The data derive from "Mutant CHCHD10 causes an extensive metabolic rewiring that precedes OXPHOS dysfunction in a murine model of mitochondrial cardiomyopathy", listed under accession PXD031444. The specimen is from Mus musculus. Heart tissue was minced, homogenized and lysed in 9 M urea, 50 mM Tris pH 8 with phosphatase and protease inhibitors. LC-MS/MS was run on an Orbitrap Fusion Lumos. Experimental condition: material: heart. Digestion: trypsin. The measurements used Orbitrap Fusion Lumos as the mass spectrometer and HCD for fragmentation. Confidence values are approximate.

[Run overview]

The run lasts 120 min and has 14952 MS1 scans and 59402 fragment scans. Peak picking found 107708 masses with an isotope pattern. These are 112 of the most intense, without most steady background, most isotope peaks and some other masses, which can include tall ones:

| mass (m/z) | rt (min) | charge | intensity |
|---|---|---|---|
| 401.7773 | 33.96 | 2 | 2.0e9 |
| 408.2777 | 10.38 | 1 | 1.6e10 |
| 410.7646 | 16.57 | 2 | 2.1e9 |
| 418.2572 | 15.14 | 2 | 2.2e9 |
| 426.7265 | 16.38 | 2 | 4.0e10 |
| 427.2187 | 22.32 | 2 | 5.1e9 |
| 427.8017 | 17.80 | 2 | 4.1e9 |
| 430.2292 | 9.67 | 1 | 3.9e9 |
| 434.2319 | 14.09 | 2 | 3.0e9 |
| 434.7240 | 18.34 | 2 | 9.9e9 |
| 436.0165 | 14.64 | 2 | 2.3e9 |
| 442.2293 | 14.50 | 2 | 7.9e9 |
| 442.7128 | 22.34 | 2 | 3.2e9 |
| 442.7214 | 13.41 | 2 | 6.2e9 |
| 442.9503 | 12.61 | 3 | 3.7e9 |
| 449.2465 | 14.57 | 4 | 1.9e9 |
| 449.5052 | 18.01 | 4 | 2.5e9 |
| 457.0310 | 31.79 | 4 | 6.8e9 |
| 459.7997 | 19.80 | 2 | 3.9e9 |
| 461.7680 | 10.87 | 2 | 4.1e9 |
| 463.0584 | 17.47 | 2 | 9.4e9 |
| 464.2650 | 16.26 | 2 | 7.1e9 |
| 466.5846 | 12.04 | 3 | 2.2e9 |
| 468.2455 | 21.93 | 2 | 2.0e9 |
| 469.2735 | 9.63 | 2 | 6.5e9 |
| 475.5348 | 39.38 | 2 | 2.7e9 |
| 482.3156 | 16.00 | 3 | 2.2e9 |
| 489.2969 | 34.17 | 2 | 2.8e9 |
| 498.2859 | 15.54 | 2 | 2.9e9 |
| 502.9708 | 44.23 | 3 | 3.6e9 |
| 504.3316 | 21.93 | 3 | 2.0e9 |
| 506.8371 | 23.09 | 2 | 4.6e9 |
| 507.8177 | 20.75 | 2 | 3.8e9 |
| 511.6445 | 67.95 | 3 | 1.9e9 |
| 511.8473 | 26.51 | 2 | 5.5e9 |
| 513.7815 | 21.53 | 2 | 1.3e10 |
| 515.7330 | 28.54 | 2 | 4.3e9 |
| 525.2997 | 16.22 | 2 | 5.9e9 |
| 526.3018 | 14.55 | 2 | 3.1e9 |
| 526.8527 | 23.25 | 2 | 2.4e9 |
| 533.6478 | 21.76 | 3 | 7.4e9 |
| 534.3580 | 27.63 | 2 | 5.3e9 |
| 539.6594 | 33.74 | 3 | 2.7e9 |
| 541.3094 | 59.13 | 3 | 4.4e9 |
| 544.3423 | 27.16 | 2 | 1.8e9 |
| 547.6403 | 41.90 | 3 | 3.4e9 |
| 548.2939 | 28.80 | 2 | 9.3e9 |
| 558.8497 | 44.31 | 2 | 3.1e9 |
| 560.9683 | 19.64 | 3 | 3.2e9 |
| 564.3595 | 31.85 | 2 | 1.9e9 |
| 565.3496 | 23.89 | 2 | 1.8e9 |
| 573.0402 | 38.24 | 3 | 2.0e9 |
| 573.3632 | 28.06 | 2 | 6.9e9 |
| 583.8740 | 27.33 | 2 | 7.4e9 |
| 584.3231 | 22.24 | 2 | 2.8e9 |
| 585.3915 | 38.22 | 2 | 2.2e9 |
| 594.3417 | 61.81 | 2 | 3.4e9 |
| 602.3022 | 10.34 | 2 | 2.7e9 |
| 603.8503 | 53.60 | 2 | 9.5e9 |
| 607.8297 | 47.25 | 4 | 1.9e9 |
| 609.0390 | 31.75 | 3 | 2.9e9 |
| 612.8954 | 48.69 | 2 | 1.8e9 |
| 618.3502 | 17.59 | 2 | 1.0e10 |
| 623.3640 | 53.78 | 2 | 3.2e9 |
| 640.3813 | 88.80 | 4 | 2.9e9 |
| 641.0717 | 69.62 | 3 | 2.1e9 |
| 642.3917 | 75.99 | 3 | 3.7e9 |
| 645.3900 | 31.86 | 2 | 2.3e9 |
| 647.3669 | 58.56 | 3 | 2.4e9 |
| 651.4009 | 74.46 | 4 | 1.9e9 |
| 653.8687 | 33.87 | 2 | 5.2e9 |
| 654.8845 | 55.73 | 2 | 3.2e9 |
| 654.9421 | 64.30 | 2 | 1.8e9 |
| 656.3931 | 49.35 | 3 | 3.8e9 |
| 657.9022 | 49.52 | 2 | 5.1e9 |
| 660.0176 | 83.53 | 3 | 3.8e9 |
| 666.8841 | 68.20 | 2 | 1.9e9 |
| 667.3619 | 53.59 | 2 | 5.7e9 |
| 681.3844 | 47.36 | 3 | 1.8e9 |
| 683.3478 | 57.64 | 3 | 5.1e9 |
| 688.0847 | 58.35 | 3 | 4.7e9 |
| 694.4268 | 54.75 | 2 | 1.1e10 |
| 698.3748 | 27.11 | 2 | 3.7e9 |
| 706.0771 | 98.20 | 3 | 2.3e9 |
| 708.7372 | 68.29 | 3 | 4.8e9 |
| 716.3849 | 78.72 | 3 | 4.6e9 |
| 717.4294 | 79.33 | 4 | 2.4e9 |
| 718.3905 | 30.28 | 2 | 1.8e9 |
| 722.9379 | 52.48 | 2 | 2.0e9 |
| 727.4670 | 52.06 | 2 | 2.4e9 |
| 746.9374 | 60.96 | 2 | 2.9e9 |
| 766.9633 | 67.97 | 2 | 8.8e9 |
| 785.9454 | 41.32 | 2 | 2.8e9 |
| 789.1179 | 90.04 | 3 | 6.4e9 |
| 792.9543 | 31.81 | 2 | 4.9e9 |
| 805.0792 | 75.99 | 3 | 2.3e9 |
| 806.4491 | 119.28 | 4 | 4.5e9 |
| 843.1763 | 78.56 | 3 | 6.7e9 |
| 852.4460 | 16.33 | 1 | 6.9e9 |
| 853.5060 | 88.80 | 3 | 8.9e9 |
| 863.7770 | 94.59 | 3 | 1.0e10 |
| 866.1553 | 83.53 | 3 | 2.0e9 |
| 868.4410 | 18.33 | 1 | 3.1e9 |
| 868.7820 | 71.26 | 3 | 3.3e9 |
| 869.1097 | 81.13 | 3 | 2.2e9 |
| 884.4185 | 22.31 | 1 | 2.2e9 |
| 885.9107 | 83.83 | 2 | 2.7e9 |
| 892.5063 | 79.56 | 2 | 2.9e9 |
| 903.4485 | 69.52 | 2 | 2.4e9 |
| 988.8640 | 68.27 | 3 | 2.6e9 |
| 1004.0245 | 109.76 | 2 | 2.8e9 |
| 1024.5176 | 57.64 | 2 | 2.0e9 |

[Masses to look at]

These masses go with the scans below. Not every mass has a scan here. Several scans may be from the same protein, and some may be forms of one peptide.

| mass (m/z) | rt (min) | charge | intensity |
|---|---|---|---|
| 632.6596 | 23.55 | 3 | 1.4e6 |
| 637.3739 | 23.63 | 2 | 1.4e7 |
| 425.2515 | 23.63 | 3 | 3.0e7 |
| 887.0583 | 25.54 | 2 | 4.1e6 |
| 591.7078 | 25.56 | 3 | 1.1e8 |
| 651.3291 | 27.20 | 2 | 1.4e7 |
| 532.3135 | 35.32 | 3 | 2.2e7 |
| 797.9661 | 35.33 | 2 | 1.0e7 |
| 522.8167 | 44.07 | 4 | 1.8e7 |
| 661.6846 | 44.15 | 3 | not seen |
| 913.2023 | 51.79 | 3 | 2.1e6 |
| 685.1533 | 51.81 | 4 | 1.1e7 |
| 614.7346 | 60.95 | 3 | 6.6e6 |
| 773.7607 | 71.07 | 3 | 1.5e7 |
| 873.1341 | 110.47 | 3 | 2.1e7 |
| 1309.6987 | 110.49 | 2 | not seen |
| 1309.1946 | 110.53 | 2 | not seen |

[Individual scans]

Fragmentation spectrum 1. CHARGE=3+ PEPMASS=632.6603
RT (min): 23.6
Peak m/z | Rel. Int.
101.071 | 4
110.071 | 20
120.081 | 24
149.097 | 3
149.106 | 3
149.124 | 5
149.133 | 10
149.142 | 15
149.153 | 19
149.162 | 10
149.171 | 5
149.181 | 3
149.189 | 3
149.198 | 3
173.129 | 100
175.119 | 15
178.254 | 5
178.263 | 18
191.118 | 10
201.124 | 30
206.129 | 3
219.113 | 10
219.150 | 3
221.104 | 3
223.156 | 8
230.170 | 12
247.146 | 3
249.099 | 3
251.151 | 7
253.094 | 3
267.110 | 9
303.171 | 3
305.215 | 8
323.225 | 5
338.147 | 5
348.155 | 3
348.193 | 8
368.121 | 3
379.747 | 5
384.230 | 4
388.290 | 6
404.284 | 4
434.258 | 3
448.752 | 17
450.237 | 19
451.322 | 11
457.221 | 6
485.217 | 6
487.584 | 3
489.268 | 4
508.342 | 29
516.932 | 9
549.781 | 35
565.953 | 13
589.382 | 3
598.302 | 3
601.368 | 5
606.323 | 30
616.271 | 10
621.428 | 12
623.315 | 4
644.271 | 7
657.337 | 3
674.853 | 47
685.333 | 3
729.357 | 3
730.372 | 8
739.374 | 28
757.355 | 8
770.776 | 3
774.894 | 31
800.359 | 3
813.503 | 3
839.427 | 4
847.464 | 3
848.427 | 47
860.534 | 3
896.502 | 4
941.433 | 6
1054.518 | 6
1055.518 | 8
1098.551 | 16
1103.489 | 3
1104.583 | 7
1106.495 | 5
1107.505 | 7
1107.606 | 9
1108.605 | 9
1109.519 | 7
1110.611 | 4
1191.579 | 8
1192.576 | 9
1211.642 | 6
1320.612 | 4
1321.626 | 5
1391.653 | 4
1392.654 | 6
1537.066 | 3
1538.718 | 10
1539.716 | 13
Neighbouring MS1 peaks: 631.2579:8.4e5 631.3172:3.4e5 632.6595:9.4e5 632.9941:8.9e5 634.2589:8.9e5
Suggested sequence: TVFAEHISDEC[Carbamidomethyl]K[TMTpro]R
Est. probability: 99%
Protein: Large ribosomal subunit protein uL3 (Rpl3, P27659)
Ion assignments: 110.071 -> H immonium | 120.081 -> F immonium | 173.129 -> a2 | 175.119 -> y1 | 191.118 -> internal-FA-CO | 201.124 -> b2 | 219.113 -> internal-FA | 219.150 -> internal-VF-CO | 223.156 -> internal-HI-CO | 247.146 -> internal-VF | 249.099 -> internal-EH-H2O | 251.151 -> internal-HI | 267.110 -> internal-EH | 305.215 -> cleaved tag | 338.147 -> internal-AEH | 348.155 -> internal-FAE | 348.193 -> b3 | 384.230 -> y3++ | 448.752 -> y4++ | 485.217 -> internal-FAEH | 516.932 -> y10+++ | 549.781 -> y6++ | 565.953 -> y11+++ | 606.323 -> y7++ | 657.337 -> a6 | 674.853 -> y8++ | 685.333 -> b6 | 730.372 -> y9-H2O++ | 739.374 -> y9++ | 774.894 -> y10++ | 839.427 -> y11-H2O++ | 848.427 -> y11++ | 896.502 -> y4 | 1098.551 -> y6 | 1211.642 -> y7

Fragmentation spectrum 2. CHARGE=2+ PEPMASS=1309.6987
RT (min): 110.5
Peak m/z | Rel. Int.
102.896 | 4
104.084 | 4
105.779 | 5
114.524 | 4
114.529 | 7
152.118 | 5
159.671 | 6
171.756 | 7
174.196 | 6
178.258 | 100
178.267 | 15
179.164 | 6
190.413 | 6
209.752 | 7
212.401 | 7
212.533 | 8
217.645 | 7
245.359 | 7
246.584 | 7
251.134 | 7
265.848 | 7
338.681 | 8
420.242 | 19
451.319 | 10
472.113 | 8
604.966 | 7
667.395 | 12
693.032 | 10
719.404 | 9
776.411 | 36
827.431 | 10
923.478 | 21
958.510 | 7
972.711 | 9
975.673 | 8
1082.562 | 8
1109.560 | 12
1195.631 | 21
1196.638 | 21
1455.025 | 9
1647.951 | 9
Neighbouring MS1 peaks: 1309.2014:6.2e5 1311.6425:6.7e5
Suggested sequence: [TMTpro]-DIQDFWISLPGTLC[Carbamidomethyl]SEK[TMTpro] isolated at M+1
Est. probability: 99%
Protein: Glypican-1 (Gpc1, Q9QZF2)
Ion assignments: 420.242 -> b1 | 451.319 -> y1 | 667.395 -> y3 | 776.411 -> b4 | 827.431 -> y4 | 923.478 -> b5 | 1109.560 -> b6 | 1195.631 -> y8 | 1196.638 -> y8 isotope

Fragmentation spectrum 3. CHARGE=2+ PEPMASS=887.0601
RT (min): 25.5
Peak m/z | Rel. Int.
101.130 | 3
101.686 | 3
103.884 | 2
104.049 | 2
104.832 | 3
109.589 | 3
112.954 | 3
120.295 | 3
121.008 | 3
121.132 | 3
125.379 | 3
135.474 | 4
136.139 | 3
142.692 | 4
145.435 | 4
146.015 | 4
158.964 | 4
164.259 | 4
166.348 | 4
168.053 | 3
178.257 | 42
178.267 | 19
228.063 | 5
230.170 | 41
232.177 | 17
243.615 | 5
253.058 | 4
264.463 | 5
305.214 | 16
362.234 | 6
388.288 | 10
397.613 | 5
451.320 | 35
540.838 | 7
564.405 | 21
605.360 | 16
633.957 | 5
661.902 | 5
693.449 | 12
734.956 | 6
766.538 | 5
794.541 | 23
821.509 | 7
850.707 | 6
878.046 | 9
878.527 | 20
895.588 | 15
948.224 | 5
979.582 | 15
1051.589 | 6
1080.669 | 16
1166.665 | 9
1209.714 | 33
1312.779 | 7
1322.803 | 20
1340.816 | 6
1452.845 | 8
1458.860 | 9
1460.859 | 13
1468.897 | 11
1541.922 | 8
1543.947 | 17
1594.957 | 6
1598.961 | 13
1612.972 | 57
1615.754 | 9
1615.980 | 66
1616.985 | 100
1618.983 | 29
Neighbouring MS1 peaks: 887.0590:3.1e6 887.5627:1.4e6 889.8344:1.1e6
Suggested sequence: [TMTpro]-GK[TMTpro]TGQELK[TMTpro]
Est. probability: 99%
Protein: Growth hormone-inducible transmembrane protein (Ghitm, Q91VC9)
Ion assignments: 305.214 -> cleaved tag | 362.234 -> b1 | 451.320 -> y1 | 540.838 -> b5++ | 564.405 -> y2 | 605.360 -> b6++ | 661.902 -> b7++ | 693.449 -> y3 | 766.538 -> a2 | 794.541 -> b2 | 821.509 -> y4 | 878.046 -> p-H2O++ | 878.527 -> y5 | 895.588 -> b3 | 979.582 -> y6 | 1080.669 -> b5 | 1209.714 -> b6 | 1322.803 -> b7

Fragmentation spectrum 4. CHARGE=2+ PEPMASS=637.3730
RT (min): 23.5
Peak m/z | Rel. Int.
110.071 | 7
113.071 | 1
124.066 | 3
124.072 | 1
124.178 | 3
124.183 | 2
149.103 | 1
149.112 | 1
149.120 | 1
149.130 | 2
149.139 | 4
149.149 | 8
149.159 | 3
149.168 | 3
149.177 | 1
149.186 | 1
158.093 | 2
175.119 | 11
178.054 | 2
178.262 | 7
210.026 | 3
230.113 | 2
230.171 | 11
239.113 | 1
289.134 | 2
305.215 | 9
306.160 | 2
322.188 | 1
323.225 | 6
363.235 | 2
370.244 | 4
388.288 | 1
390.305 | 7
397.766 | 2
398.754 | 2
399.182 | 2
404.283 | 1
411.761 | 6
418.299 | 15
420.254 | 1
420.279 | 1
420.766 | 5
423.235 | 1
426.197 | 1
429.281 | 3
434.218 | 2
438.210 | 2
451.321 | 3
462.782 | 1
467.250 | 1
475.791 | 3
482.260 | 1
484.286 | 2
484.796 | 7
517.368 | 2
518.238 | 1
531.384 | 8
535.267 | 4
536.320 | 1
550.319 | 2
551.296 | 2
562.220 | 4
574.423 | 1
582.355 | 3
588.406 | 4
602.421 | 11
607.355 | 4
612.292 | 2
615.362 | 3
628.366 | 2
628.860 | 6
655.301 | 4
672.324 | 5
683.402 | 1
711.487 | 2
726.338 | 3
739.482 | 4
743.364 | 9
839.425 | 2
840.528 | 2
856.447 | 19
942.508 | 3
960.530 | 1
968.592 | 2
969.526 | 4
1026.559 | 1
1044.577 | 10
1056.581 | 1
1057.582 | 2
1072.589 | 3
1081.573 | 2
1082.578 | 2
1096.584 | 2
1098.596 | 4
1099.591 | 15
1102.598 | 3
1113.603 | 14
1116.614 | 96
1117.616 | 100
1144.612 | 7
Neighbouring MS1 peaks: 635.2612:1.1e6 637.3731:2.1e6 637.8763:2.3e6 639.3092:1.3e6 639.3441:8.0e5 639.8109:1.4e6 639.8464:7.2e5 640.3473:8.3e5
Suggested sequence: [TMTpro]-IIAHTQMR
Est. probability: 99%
Protein: Large ribosomal subunit protein uL3 (Rpl3, P27659)
Ion assignments: 110.071 -> H immonium | 158.093 -> y1-NH3 | 175.119 -> y1 | 289.134 -> y2-NH3 | 305.215 -> cleaved tag | 306.160 -> y2 | 322.188 -> internal-IAH | 370.244 -> b4++ | 390.305 -> a1 | 411.761 -> b5-H2O++ | 418.299 -> b1 | 420.766 -> b5++ | 423.235 -> internal-IAHT | 434.218 -> y3 | 438.210 -> internal-AHTQ | 475.791 -> b6-H2O++ | 484.796 -> b6++ | 518.238 -> y4-NH3 | 531.384 -> b2 | 535.267 -> y4 | 550.319 -> b7++ | 574.423 -> a3 | 602.421 -> b3 | 628.366 -> p-H2O++ | 628.860 -> p-NH3++ | 655.301 -> y5-NH3 | 672.324 -> y5 | 711.487 -> a4 | 726.338 -> y6-NH3 | 739.482 -> b4 | 743.364 -> y6 | 839.425 -> y7-NH3 | 840.528 -> b5 | 856.447 -> y7 | 968.592 -> b6

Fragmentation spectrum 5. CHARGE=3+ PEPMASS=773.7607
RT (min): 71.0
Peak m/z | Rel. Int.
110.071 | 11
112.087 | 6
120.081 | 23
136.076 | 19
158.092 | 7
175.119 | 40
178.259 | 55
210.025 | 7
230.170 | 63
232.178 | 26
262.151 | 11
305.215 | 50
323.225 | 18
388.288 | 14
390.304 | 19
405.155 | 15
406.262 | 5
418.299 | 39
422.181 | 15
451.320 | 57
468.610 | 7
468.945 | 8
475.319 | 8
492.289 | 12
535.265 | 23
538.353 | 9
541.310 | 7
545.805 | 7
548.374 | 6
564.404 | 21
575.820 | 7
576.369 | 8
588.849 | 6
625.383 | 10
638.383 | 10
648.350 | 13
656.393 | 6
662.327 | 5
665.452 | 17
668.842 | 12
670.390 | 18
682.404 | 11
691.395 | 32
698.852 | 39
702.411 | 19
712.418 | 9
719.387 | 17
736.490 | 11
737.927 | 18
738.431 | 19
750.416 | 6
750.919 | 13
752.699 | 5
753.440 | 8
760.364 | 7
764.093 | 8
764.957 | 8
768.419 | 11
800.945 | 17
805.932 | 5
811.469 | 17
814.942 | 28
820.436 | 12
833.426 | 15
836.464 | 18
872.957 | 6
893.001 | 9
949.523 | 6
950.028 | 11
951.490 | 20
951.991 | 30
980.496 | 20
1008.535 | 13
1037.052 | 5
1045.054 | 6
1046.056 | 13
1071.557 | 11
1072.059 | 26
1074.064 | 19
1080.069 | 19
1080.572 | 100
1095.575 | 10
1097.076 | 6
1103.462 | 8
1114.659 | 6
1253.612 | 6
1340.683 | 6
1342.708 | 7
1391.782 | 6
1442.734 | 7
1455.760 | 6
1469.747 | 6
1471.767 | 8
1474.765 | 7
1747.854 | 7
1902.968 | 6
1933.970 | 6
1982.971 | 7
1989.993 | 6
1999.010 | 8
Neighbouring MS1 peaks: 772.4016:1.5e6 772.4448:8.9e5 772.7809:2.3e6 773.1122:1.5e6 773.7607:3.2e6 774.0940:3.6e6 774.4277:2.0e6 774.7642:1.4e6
Suggested sequence: [TMTpro]-LGTDESK[TMTpro]FNAILC[Carbamidomethyl]SR
Est. probability: 99%
Protein: Annexin A11 (Anxa11, P97384)
Ion assignments: 112.087 -> R-NH3 immonium | 120.081 -> F immonium | 158.092 -> y1-NH3 | 175.119 -> y1 | 262.151 -> y2 | 305.215 -> cleaved tag | 390.304 -> a1 | 405.155 -> y3-NH3 | 418.299 -> b1 | 422.181 -> y3 | 475.319 -> b2 | 535.265 -> y4 | 548.374 -> a3 | 576.369 -> b3 | 648.350 -> y5 | 670.390 -> b7++ | 691.395 -> b4 | 719.387 -> y6 | 750.416 -> y10++ | 800.945 -> b9++ | 805.932 -> y11-H2O++ | 814.942 -> y11++ | 820.436 -> b5 | 833.426 -> y7 | 836.464 -> b10++ | 893.001 -> b11++ | 951.490 -> y14++ | 951.991 -> y14++ isotope | 980.496 -> y8

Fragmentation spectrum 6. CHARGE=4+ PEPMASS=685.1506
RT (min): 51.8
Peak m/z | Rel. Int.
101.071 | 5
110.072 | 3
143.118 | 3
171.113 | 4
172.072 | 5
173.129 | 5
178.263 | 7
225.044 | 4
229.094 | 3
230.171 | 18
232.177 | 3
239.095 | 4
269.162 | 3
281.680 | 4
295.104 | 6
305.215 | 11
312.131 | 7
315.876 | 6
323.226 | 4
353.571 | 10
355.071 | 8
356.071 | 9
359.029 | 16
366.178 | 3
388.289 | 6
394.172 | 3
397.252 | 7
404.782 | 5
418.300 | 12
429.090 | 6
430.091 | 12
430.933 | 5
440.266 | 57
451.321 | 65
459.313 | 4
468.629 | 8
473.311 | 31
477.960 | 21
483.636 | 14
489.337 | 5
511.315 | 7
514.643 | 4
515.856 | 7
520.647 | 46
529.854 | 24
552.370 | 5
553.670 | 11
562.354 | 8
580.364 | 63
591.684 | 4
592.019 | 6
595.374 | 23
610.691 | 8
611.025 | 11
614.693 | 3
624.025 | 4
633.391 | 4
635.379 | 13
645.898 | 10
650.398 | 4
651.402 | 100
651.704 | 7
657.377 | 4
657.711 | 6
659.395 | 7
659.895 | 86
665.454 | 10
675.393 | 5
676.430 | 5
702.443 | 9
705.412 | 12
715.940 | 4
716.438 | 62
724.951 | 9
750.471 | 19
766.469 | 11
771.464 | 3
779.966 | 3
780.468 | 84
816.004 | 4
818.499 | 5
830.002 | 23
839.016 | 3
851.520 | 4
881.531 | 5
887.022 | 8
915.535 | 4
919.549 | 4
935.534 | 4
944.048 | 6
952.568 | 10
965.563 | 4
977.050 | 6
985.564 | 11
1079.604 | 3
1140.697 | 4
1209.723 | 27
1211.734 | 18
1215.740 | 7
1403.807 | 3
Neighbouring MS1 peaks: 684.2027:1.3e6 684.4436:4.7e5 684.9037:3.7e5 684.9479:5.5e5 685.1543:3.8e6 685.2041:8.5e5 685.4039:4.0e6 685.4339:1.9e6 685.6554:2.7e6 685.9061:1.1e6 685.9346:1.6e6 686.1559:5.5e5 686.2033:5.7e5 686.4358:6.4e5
Suggested sequence: [TMTpro]-K[TMTpro]AHLMEIQVNGGTVAEK[TMTpro]
Est. probability: 99%
Protein: Large ribosomal subunit protein uL3 (Rpl3, P27659)
Ion assignments: 101.071 -> Q immonium | 110.072 -> H immonium | 143.118 -> internal-VA-CO | 171.113 -> internal-VA | 172.072 -> internal-NG | 229.094 -> internal-NGG | 281.680 -> y2-H2O++ | 305.215 -> cleaved tag | 315.876 -> b3+++ | 353.571 -> b4+++ | 397.252 -> b5+++ | 404.782 -> b2++ | 440.266 -> b6+++ | 451.321 -> y1 | 473.311 -> b3++ | 477.960 -> b7+++ | 520.647 -> b8+++ | 529.854 -> b4++ | 553.670 -> b9+++ | 562.354 -> y2-H2O | 580.364 -> y2 | 591.684 -> b10+++ | 592.019 -> b10+++ isotope | 595.374 -> b5++ | 610.691 -> b11+++ | 611.025 -> b11+++ isotope | 633.391 -> y3-H2O | 651.402 -> y3 | 659.895 -> b6++ | 716.438 -> b7++ | 750.471 -> y4 | 771.464 -> b8-H2O++ | 780.468 -> b8++ | 830.002 -> b9++ | 851.520 -> y5 | 887.022 -> b10++ | 915.535 -> b11++ | 935.534 -> b12-NH3++ | 944.048 -> b12++ | 965.563 -> y7 | 985.564 -> b13-H2O++ | 1079.604 -> y8

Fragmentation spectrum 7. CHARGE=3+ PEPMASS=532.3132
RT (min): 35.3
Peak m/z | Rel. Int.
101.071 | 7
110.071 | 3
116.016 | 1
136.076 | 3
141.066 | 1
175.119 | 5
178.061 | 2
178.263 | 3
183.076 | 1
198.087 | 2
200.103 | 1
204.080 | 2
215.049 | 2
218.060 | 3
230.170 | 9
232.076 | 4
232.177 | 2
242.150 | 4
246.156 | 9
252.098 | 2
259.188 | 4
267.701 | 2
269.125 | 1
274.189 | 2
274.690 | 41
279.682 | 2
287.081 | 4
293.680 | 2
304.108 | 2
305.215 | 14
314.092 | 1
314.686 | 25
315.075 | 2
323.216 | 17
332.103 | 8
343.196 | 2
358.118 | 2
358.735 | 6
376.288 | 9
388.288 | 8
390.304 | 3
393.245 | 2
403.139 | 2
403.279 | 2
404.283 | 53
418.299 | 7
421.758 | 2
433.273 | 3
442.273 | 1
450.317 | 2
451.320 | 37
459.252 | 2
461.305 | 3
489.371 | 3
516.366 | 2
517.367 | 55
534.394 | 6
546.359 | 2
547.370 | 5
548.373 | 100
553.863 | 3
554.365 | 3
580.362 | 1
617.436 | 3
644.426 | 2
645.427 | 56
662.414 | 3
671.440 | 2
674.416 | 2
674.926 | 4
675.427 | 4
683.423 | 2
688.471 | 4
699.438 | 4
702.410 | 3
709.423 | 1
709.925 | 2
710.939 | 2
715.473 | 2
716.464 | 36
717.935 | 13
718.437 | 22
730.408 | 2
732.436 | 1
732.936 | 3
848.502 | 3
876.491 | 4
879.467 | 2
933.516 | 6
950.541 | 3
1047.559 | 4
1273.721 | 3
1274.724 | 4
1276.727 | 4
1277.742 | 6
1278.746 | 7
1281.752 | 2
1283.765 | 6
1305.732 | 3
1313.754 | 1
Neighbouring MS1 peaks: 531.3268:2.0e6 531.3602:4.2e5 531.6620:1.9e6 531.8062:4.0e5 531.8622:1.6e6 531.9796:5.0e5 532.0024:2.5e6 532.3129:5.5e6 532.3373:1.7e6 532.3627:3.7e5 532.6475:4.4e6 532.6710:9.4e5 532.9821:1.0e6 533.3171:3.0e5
Suggested sequence: [TMTpro]-VIQAC[Carbamidomethyl]GNPK[TMTpro]
Est. probability: 99%
Protein: Glypican-1 (Gpc1, Q9QZF2)
Ion assignments: 101.071 -> Q immonium | 200.103 -> internal-QA | 204.080 -> internal-AC[Carbamidomethyl]-CO | 218.060 -> internal-C[Carbamidomethyl]G | 232.076 -> internal-AC[Carbamidomethyl] | 242.150 -> internal-IQ | 269.125 -> internal-GNP | 274.690 -> y2++ | 305.215 -> cleaved tag | 332.103 -> internal-C[Carbamidomethyl]GN | 376.288 -> a1 | 403.139 -> internal-AC[Carbamidomethyl]GN | 404.283 -> b1 | 451.320 -> y1 | 489.371 -> a2 | 517.367 -> b2 | 548.373 -> y2 | 617.436 -> a3 | 645.427 -> b3 | 662.414 -> y3 | 688.471 -> a4 | 699.438 -> b4-NH3 | 702.410 -> y4-NH3 | 716.464 -> b4 | 848.502 -> a5 | 876.491 -> b5 | 879.467 -> y5 | 933.516 -> b6 | 1047.559 -> b7

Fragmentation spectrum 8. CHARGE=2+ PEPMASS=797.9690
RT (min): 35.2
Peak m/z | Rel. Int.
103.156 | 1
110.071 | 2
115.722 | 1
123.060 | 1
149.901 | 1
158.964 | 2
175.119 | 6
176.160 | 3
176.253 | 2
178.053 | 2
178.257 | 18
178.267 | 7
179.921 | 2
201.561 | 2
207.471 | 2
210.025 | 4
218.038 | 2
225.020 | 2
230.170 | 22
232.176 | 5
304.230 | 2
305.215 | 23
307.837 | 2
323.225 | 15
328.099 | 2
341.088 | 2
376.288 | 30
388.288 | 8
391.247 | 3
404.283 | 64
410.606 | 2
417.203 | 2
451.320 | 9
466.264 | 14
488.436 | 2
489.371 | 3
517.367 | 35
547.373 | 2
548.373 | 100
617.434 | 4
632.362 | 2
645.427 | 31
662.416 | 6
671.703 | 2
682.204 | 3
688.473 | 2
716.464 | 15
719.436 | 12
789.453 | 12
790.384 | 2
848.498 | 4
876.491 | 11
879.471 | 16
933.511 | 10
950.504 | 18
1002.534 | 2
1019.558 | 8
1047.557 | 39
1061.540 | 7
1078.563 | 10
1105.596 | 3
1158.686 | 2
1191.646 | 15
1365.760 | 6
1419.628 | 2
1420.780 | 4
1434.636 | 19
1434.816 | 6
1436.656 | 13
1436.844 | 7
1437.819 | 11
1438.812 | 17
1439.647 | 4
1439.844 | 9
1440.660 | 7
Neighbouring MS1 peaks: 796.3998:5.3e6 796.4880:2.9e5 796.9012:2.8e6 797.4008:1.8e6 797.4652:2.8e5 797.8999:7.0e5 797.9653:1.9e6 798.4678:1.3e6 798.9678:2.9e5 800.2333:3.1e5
Same neutral mass as scan 7, at another charge and at about the same time. Recurring here: scan 7's b4, b5, b6, b7, y1, y2, y3 and y5.
Suggested sequence: [TMTpro]-VIQAC[Carbamidomethyl]GNPK[TMTpro]
Est. probability: 99%
Protein: Glypican-1 (Gpc1, Q9QZF2)
Ion assignments: 305.215 -> cleaved tag | 376.288 -> a1 | 404.283 -> b1 | 451.320 -> y1 | 489.371 -> a2 | 517.367 -> b2 | 548.373 -> y2 | 617.434 -> a3 | 645.427 -> b3 | 662.416 -> y3 | 716.464 -> b4 | 719.436 -> y4 | 789.453 -> p-NH3++ | 848.498 -> a5 | 876.491 -> b5 | 879.471 -> y5 | 933.511 -> b6 | 950.504 -> y6 | 1019.558 -> a7 | 1047.557 -> b7 | 1061.540 -> y7-NH3 | 1078.563 -> y7 | 1191.646 -> y8

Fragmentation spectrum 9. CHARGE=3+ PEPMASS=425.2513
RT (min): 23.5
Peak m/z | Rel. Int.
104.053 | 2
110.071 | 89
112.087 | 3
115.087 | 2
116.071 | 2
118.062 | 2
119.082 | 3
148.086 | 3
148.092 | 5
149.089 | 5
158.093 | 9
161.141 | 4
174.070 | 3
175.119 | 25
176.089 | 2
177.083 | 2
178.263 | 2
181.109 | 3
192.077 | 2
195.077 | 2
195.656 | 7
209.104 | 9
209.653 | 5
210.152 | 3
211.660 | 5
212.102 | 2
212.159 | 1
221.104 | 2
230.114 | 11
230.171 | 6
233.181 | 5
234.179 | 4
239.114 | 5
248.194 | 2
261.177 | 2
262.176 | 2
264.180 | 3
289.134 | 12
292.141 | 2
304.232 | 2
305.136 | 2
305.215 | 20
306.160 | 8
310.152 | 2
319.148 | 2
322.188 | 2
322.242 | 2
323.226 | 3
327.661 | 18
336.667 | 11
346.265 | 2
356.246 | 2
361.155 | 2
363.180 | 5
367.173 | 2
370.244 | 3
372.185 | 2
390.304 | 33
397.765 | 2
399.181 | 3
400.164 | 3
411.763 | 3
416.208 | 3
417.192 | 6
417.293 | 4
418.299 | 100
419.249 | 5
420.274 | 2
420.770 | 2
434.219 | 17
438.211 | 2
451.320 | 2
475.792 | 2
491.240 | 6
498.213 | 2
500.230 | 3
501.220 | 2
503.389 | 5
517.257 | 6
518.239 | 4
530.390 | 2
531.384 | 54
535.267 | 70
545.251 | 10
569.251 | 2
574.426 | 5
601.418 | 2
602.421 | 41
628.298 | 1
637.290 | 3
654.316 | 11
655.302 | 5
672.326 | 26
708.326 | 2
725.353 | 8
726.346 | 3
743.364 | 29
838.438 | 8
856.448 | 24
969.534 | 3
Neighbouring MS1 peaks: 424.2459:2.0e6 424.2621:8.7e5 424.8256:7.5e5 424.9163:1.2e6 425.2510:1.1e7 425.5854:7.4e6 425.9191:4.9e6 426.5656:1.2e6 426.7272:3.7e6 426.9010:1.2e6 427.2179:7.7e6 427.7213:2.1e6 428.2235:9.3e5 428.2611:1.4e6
Same neutral mass as scan 4, at another charge and at about the same time. Shared peaks include that scan's b5++, y1, y2, y3, y4, y5, y6 and y7.
Suggested sequence: [TMTpro]-IIAHTQMR
Est. probability: 99%
Protein: Large ribosomal subunit protein uL3 (Rpl3, P27659)
Ion assignments: 104.053 -> M immonium | 110.071 -> H immonium | 112.087 -> R-NH3 immonium | 158.093 -> y1-NH3 | 175.119 -> y1 | 181.109 -> internal-AH-CO | 209.104 -> internal-AH | 212.102 -> internal-TQ-H2O | 221.104 -> internal-HT-H2O | 230.114 -> internal-TQ | 239.114 -> internal-HT | 289.134 -> y2-NH3 | 292.141 -> internal-AHT-H2O | 305.215 -> cleaved tag | 306.160 -> y2 | 310.152 -> internal-AHT | 322.188 -> internal-IAH | 327.661 -> y5-H2O++ | 336.667 -> y5++ | 361.155 -> internal-TQM | 363.180 -> y6-H2O++ | 367.173 -> internal-HTQ | 370.244 -> b4++ | 372.185 -> y6++ | 390.304 -> a1 | 411.763 -> b5-H2O++ | 416.208 -> y3-H2O | 417.192 -> y3-NH3 | 418.299 -> b1 | 419.249 -> p-H2O+++ | 420.770 -> b5++ | 434.219 -> y3 | 438.211 -> internal-AHTQ | 475.792 -> b6-H2O++ | 498.213 -> internal-HTQM | 503.389 -> a2 | 517.257 -> y4-H2O | 518.239 -> y4-NH3 | 531.384 -> b2 | 535.267 -> y4 | 574.426 -> a3 | 602.421 -> b3 | 654.316 -> y5-H2O | 655.302 -> y5-NH3 | 672.326 -> y5 | 725.353 -> y6-H2O | 743.364 -> y6 | 838.438 -> y7-H2O | 856.448 -> y7

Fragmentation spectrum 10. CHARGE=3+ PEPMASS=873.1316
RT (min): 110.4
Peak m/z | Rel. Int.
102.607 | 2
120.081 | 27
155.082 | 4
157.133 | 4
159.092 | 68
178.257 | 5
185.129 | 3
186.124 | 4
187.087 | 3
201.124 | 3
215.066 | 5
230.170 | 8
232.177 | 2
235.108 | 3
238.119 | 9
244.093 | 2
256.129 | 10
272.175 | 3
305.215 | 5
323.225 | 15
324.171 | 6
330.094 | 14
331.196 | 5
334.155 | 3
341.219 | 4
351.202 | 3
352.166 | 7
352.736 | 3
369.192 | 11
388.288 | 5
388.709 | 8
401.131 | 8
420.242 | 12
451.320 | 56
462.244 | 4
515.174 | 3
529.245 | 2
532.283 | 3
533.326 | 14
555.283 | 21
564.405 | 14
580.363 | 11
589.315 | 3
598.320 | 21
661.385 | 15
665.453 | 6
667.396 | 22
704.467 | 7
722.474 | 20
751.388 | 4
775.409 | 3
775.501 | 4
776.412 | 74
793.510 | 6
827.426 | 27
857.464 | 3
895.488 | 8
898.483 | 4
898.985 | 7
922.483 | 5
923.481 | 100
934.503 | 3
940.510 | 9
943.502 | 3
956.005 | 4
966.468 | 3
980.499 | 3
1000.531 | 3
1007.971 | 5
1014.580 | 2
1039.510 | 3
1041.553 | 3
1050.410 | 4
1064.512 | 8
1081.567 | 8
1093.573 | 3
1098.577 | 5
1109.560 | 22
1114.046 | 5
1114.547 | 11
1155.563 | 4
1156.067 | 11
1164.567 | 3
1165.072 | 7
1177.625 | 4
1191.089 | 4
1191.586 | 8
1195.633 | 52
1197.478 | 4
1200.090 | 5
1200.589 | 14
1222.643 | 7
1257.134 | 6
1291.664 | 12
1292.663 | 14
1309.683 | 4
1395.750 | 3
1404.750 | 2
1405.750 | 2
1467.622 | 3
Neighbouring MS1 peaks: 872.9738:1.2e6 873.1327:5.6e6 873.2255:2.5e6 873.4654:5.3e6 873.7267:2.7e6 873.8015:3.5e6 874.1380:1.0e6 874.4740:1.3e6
Suggested sequence: [TMTpro]-DIQDFWISLPGTLC[Carbamidomethyl]SEK[TMTpro]
Est. probability: 99%
Protein: Glypican-1 (Gpc1, Q9QZF2)
Ion assignments: 120.081 -> F immonium | 155.082 -> internal-PG | 159.092 -> W immonium | 201.124 -> internal-IS | 238.119 -> internal-PGT-H2O | 244.093 -> internal-QD | 256.129 -> internal-PGT | 305.215 -> cleaved tag | 334.155 -> internal-FW | 420.242 -> b1 | 451.320 -> y1 | 462.244 -> y5-NH3++ | 529.245 -> internal-PGTLC[Carbamidomethyl] | 533.326 -> b2 | 580.363 -> y2 | 589.315 -> y8-H2O++ | 598.320 -> y8++ | 661.385 -> b3 | 667.396 -> y3 | 776.412 -> b4 | 827.426 -> y4 | 895.488 -> a5 | 923.481 -> b5 | 940.510 -> y5 | 1041.553 -> y6 | 1081.567 -> a6 | 1098.577 -> y7 | 1109.560 -> b6 | 1177.625 -> y8-H2O | 1195.633 -> y8 | 1222.643 -> b7 | 1291.664 -> b8-H2O | 1292.663 -> b8-H2O isotope | 1309.683 -> b8 | 1395.750 -> y10 | 1404.750 -> b9-H2O | 1405.750 -> b9-H2O isotope

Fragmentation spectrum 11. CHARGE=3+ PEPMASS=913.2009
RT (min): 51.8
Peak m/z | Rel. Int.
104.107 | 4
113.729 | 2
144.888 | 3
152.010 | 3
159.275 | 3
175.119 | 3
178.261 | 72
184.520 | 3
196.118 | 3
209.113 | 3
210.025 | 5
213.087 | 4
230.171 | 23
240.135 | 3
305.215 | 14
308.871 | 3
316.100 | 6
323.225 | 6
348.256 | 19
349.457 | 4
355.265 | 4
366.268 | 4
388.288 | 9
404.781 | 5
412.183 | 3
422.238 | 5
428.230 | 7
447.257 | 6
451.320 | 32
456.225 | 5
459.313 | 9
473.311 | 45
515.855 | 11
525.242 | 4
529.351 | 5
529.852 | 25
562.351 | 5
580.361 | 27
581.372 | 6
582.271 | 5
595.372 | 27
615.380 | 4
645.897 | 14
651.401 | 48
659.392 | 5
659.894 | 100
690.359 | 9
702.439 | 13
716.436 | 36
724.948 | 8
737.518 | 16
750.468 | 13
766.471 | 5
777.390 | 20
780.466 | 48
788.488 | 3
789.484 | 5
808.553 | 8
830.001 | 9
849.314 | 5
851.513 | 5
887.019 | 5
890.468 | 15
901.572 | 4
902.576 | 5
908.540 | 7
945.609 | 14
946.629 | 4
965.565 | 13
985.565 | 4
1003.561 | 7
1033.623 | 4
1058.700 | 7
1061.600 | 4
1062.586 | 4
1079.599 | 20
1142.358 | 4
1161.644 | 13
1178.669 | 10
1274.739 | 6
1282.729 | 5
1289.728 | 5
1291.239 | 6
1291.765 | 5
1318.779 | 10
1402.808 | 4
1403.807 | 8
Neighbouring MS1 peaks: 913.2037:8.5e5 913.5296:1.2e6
Same neutral mass as scan 6, in a different charge state and at about the same time. The peaks in common include that scan's b10++, y1, y2, y3, y4, y5, y7 and y8.
Suggested sequence: [TMTpro]-K[TMTpro]AHLMEIQVNGGTVAEK[TMTpro]
Est. probability: 99%
Protein: Large ribosomal subunit protein uL3 (Rpl3, P27659)
Ion assignments: 305.215 -> cleaved tag | 404.781 -> b2++ | 451.320 -> y1 | 473.311 -> b3++ | 529.852 -> b4++ | 562.351 -> y2-H2O | 580.361 -> y2 | 595.372 -> b5++ | 651.401 -> y3 | 659.894 -> b6++ | 716.436 -> b7++ | 737.518 -> b1 | 750.468 -> y4 | 780.466 -> b8++ | 808.553 -> b2 | 830.001 -> b9++ | 851.513 -> y5 | 887.019 -> b10++ | 908.540 -> y6 | 945.609 -> b3 | 965.565 -> y7 | 985.565 -> b13-H2O++ | 1058.700 -> b4 | 1061.600 -> y8-H2O | 1062.586 -> y8-NH3 | 1079.599 -> y8 | 1161.644 -> y9-NH3 | 1178.669 -> y9 | 1318.779 -> b6

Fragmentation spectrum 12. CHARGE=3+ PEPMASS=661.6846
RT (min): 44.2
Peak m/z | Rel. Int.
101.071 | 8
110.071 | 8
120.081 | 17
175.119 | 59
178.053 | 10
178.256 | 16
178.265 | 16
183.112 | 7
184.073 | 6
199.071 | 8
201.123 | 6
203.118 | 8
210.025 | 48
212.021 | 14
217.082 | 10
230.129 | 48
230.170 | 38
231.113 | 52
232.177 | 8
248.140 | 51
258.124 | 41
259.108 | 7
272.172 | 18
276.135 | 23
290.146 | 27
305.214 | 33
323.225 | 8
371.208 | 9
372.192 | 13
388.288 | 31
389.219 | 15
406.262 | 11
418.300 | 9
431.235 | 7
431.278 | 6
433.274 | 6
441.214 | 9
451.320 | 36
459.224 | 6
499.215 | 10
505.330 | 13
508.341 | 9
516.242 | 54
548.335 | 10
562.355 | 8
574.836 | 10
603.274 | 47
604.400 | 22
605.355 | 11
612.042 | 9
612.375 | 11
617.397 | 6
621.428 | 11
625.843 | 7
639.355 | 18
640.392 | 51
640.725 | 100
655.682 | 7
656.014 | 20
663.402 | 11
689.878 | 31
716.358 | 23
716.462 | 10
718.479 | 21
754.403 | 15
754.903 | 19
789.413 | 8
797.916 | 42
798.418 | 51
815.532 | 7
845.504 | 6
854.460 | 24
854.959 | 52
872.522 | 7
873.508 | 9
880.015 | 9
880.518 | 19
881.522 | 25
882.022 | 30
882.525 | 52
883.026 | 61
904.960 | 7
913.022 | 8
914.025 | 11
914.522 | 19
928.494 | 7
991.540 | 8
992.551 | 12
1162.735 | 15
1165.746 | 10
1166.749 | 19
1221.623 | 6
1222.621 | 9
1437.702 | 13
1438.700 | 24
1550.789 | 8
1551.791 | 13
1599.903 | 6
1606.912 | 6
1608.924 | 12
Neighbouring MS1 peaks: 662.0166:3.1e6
Suggested sequence: QFLSETEK[TMTpro]LSPEDR
Est. probability: 99%
Protein: Ubiquitin carboxyl-terminal hydrolase isozyme L1 (Uchl1, Q9R0P9)
Ion assignments: 101.071 -> a1 | 120.081 -> F immonium | 175.119 -> y1 | 248.140 -> a2 | 258.124 -> b2-H2O | 259.108 -> b2-NH3 | 276.135 -> b2 | 290.146 -> y2 | 305.214 -> cleaved tag | 371.208 -> b3-H2O | 372.192 -> b3-NH3 | 389.219 -> b3 | 459.224 -> b4-NH3 | 499.215 -> y4-NH3 | 516.242 -> y4 | 574.836 -> y7++ | 603.274 -> y5 | 639.355 -> y8++ | 655.682 -> p-H2O+++ | 656.014 -> p-NH3+++ | 663.402 -> internal-TEK[TMTpro] | 689.878 -> y9++ | 716.358 -> y6 | 754.403 -> y10++ | 754.903 -> y10++ isotope | 797.916 -> y11++ | 798.418 -> y11++ isotope | 854.460 -> y12++ | 904.960 -> b13++

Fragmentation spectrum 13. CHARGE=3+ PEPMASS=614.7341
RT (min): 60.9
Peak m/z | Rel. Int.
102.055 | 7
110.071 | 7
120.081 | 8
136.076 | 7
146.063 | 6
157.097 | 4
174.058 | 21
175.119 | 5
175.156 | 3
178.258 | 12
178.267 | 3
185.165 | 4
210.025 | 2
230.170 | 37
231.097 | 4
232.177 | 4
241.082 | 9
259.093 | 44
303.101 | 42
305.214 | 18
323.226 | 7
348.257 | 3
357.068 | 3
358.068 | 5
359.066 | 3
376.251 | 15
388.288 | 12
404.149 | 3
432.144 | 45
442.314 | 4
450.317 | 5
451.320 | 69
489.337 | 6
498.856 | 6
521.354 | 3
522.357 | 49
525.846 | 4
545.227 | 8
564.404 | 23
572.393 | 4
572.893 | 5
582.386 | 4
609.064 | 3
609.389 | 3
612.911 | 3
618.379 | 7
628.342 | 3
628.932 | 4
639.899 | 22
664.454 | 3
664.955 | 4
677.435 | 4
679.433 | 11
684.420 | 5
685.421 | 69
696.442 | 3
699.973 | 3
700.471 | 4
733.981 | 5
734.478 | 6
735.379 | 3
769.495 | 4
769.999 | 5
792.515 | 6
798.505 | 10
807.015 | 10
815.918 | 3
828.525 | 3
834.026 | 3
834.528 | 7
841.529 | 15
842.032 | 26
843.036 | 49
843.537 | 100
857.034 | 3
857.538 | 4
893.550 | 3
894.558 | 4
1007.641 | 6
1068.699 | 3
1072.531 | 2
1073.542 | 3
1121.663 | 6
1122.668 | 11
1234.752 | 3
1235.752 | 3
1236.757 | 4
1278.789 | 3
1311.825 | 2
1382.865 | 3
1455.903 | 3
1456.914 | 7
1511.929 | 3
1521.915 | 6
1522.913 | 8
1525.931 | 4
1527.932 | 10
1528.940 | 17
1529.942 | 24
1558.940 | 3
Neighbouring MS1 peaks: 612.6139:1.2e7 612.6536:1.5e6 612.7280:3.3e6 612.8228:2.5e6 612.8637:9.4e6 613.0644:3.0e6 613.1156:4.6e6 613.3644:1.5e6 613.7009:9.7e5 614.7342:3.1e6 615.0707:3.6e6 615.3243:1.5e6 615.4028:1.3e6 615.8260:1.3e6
Suggested sequence: [TMTpro]-ALEK[TMTpro]IDLK[TMTpro]
Est. probability: 99%
Protein: Large ribosomal subunit protein uL3 (Rpl3, P27659)
Ion assignments: 102.055 -> E immonium | 305.214 -> cleaved tag | 348.257 -> a1 | 376.251 -> b1 | 451.320 -> y1 | 489.337 -> b2 | 525.846 -> b4++ | 564.404 -> y2 | 582.386 -> b5++ | 609.064 -> p-NH3+++ | 612.911 -> y5++ | 618.379 -> b3 | 639.899 -> b6++ | 677.435 -> y6++ | 679.433 -> y3 | 696.442 -> b7++ | 733.981 -> y7++ | 734.478 -> y7++ isotope | 792.515 -> y4 | 1278.789 -> b6

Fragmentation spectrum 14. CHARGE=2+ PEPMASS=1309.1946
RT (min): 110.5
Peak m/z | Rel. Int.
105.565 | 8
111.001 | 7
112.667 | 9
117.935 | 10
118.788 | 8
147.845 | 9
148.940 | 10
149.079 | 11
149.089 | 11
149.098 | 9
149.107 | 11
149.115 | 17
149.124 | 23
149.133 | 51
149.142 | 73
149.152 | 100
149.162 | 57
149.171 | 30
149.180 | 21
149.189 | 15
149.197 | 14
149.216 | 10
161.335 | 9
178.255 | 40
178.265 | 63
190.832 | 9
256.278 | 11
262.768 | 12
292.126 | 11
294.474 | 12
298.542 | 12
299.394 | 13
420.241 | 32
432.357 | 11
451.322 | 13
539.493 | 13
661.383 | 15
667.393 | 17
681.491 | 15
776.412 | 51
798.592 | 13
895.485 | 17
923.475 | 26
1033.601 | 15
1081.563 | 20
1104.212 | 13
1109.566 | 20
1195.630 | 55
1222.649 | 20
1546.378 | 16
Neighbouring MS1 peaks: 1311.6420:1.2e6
Same neutral mass as scan 10, in a different charge state and at about the same time. Recurring here: scan 10's b3, b4, b5, b6, b7, y1, y3 and y8.
Suggested sequence: [TMTpro]-DIQDFWISLPGTLC[Carbamidomethyl]SEK[TMTpro]
Est. probability: 99%
Protein: Glypican-1 (Gpc1, Q9QZF2)
Ion assignments: 420.241 -> b1 | 451.322 -> y1 | 661.383 -> b3 | 667.393 -> y3 | 776.412 -> b4 | 895.485 -> a5 | 923.475 -> b5 | 1081.563 -> y7-NH3 | 1109.566 -> b6 | 1195.630 -> y8 | 1222.649 -> b7

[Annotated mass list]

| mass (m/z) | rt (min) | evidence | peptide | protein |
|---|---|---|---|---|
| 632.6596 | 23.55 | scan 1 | TVFAEHISDEC[Carbamidomethyl]K[TMTpro]R | Rpl3 |
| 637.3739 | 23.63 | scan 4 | [TMTpro]-IIAHTQMR | Rpl3 |
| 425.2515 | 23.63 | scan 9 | [TMTpro]-IIAHTQMR | Rpl3 |
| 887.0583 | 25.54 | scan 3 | [TMTpro]-GK[TMTpro]TGQELK[TMTpro] | Ghitm |
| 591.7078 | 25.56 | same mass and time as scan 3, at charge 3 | [TMTpro]-GK[TMTpro]TGQELK[TMTpro] | Ghitm |
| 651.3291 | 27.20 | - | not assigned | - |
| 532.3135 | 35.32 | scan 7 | [TMTpro]-VIQAC[Carbamidomethyl]GNPK[TMTpro] | Gpc1 |
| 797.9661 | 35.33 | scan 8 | [TMTpro]-VIQAC[Carbamidomethyl]GNPK[TMTpro] | Gpc1 |
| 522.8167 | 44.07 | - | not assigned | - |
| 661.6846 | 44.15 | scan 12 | QFLSETEK[TMTpro]LSPEDR | Uchl1 |
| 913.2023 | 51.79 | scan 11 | [TMTpro]-K[TMTpro]AHLMEIQVNGGTVAEK[TMTpro] | Rpl3 |
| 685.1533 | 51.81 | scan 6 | [TMTpro]-K[TMTpro]AHLMEIQVNGGTVAEK[TMTpro] | Rpl3 |
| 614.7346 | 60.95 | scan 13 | [TMTpro]-ALEK[TMTpro]IDLK[TMTpro] | Rpl3 |
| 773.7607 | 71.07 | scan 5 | [TMTpro]-LGTDESK[TMTpro]FNAILC[Carbamidomethyl]SR | Anxa11 |
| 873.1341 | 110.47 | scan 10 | [TMTpro]-DIQDFWISLPGTLC[Carbamidomethyl]SEK[TMTpro] | Gpc1 |
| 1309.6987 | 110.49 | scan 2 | [TMTpro]-DIQDFWISLPGTLC[Carbamidomethyl]SEK[TMTpro] isolated at M+1 | Gpc1 |
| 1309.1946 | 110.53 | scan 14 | [TMTpro]-DIQDFWISLPGTLC[Carbamidomethyl]SEK[TMTpro] | Gpc1 |

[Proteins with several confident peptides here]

- Scans 1, 4, 6, 9, 11 and 13: 4 peptides of Large ribosomal subunit protein uL3 (Rpl3, P27659). These scans cover residues 104-116, 162-169, 177-193 and 359-366 of its 403 residues.
- Scans 2, 7, 8, 10 and 14: 2 peptides of Glypican-1 (Gpc1, Q9QZF2). These scans cover residues 338-346 and 387-403 of its 557 residues.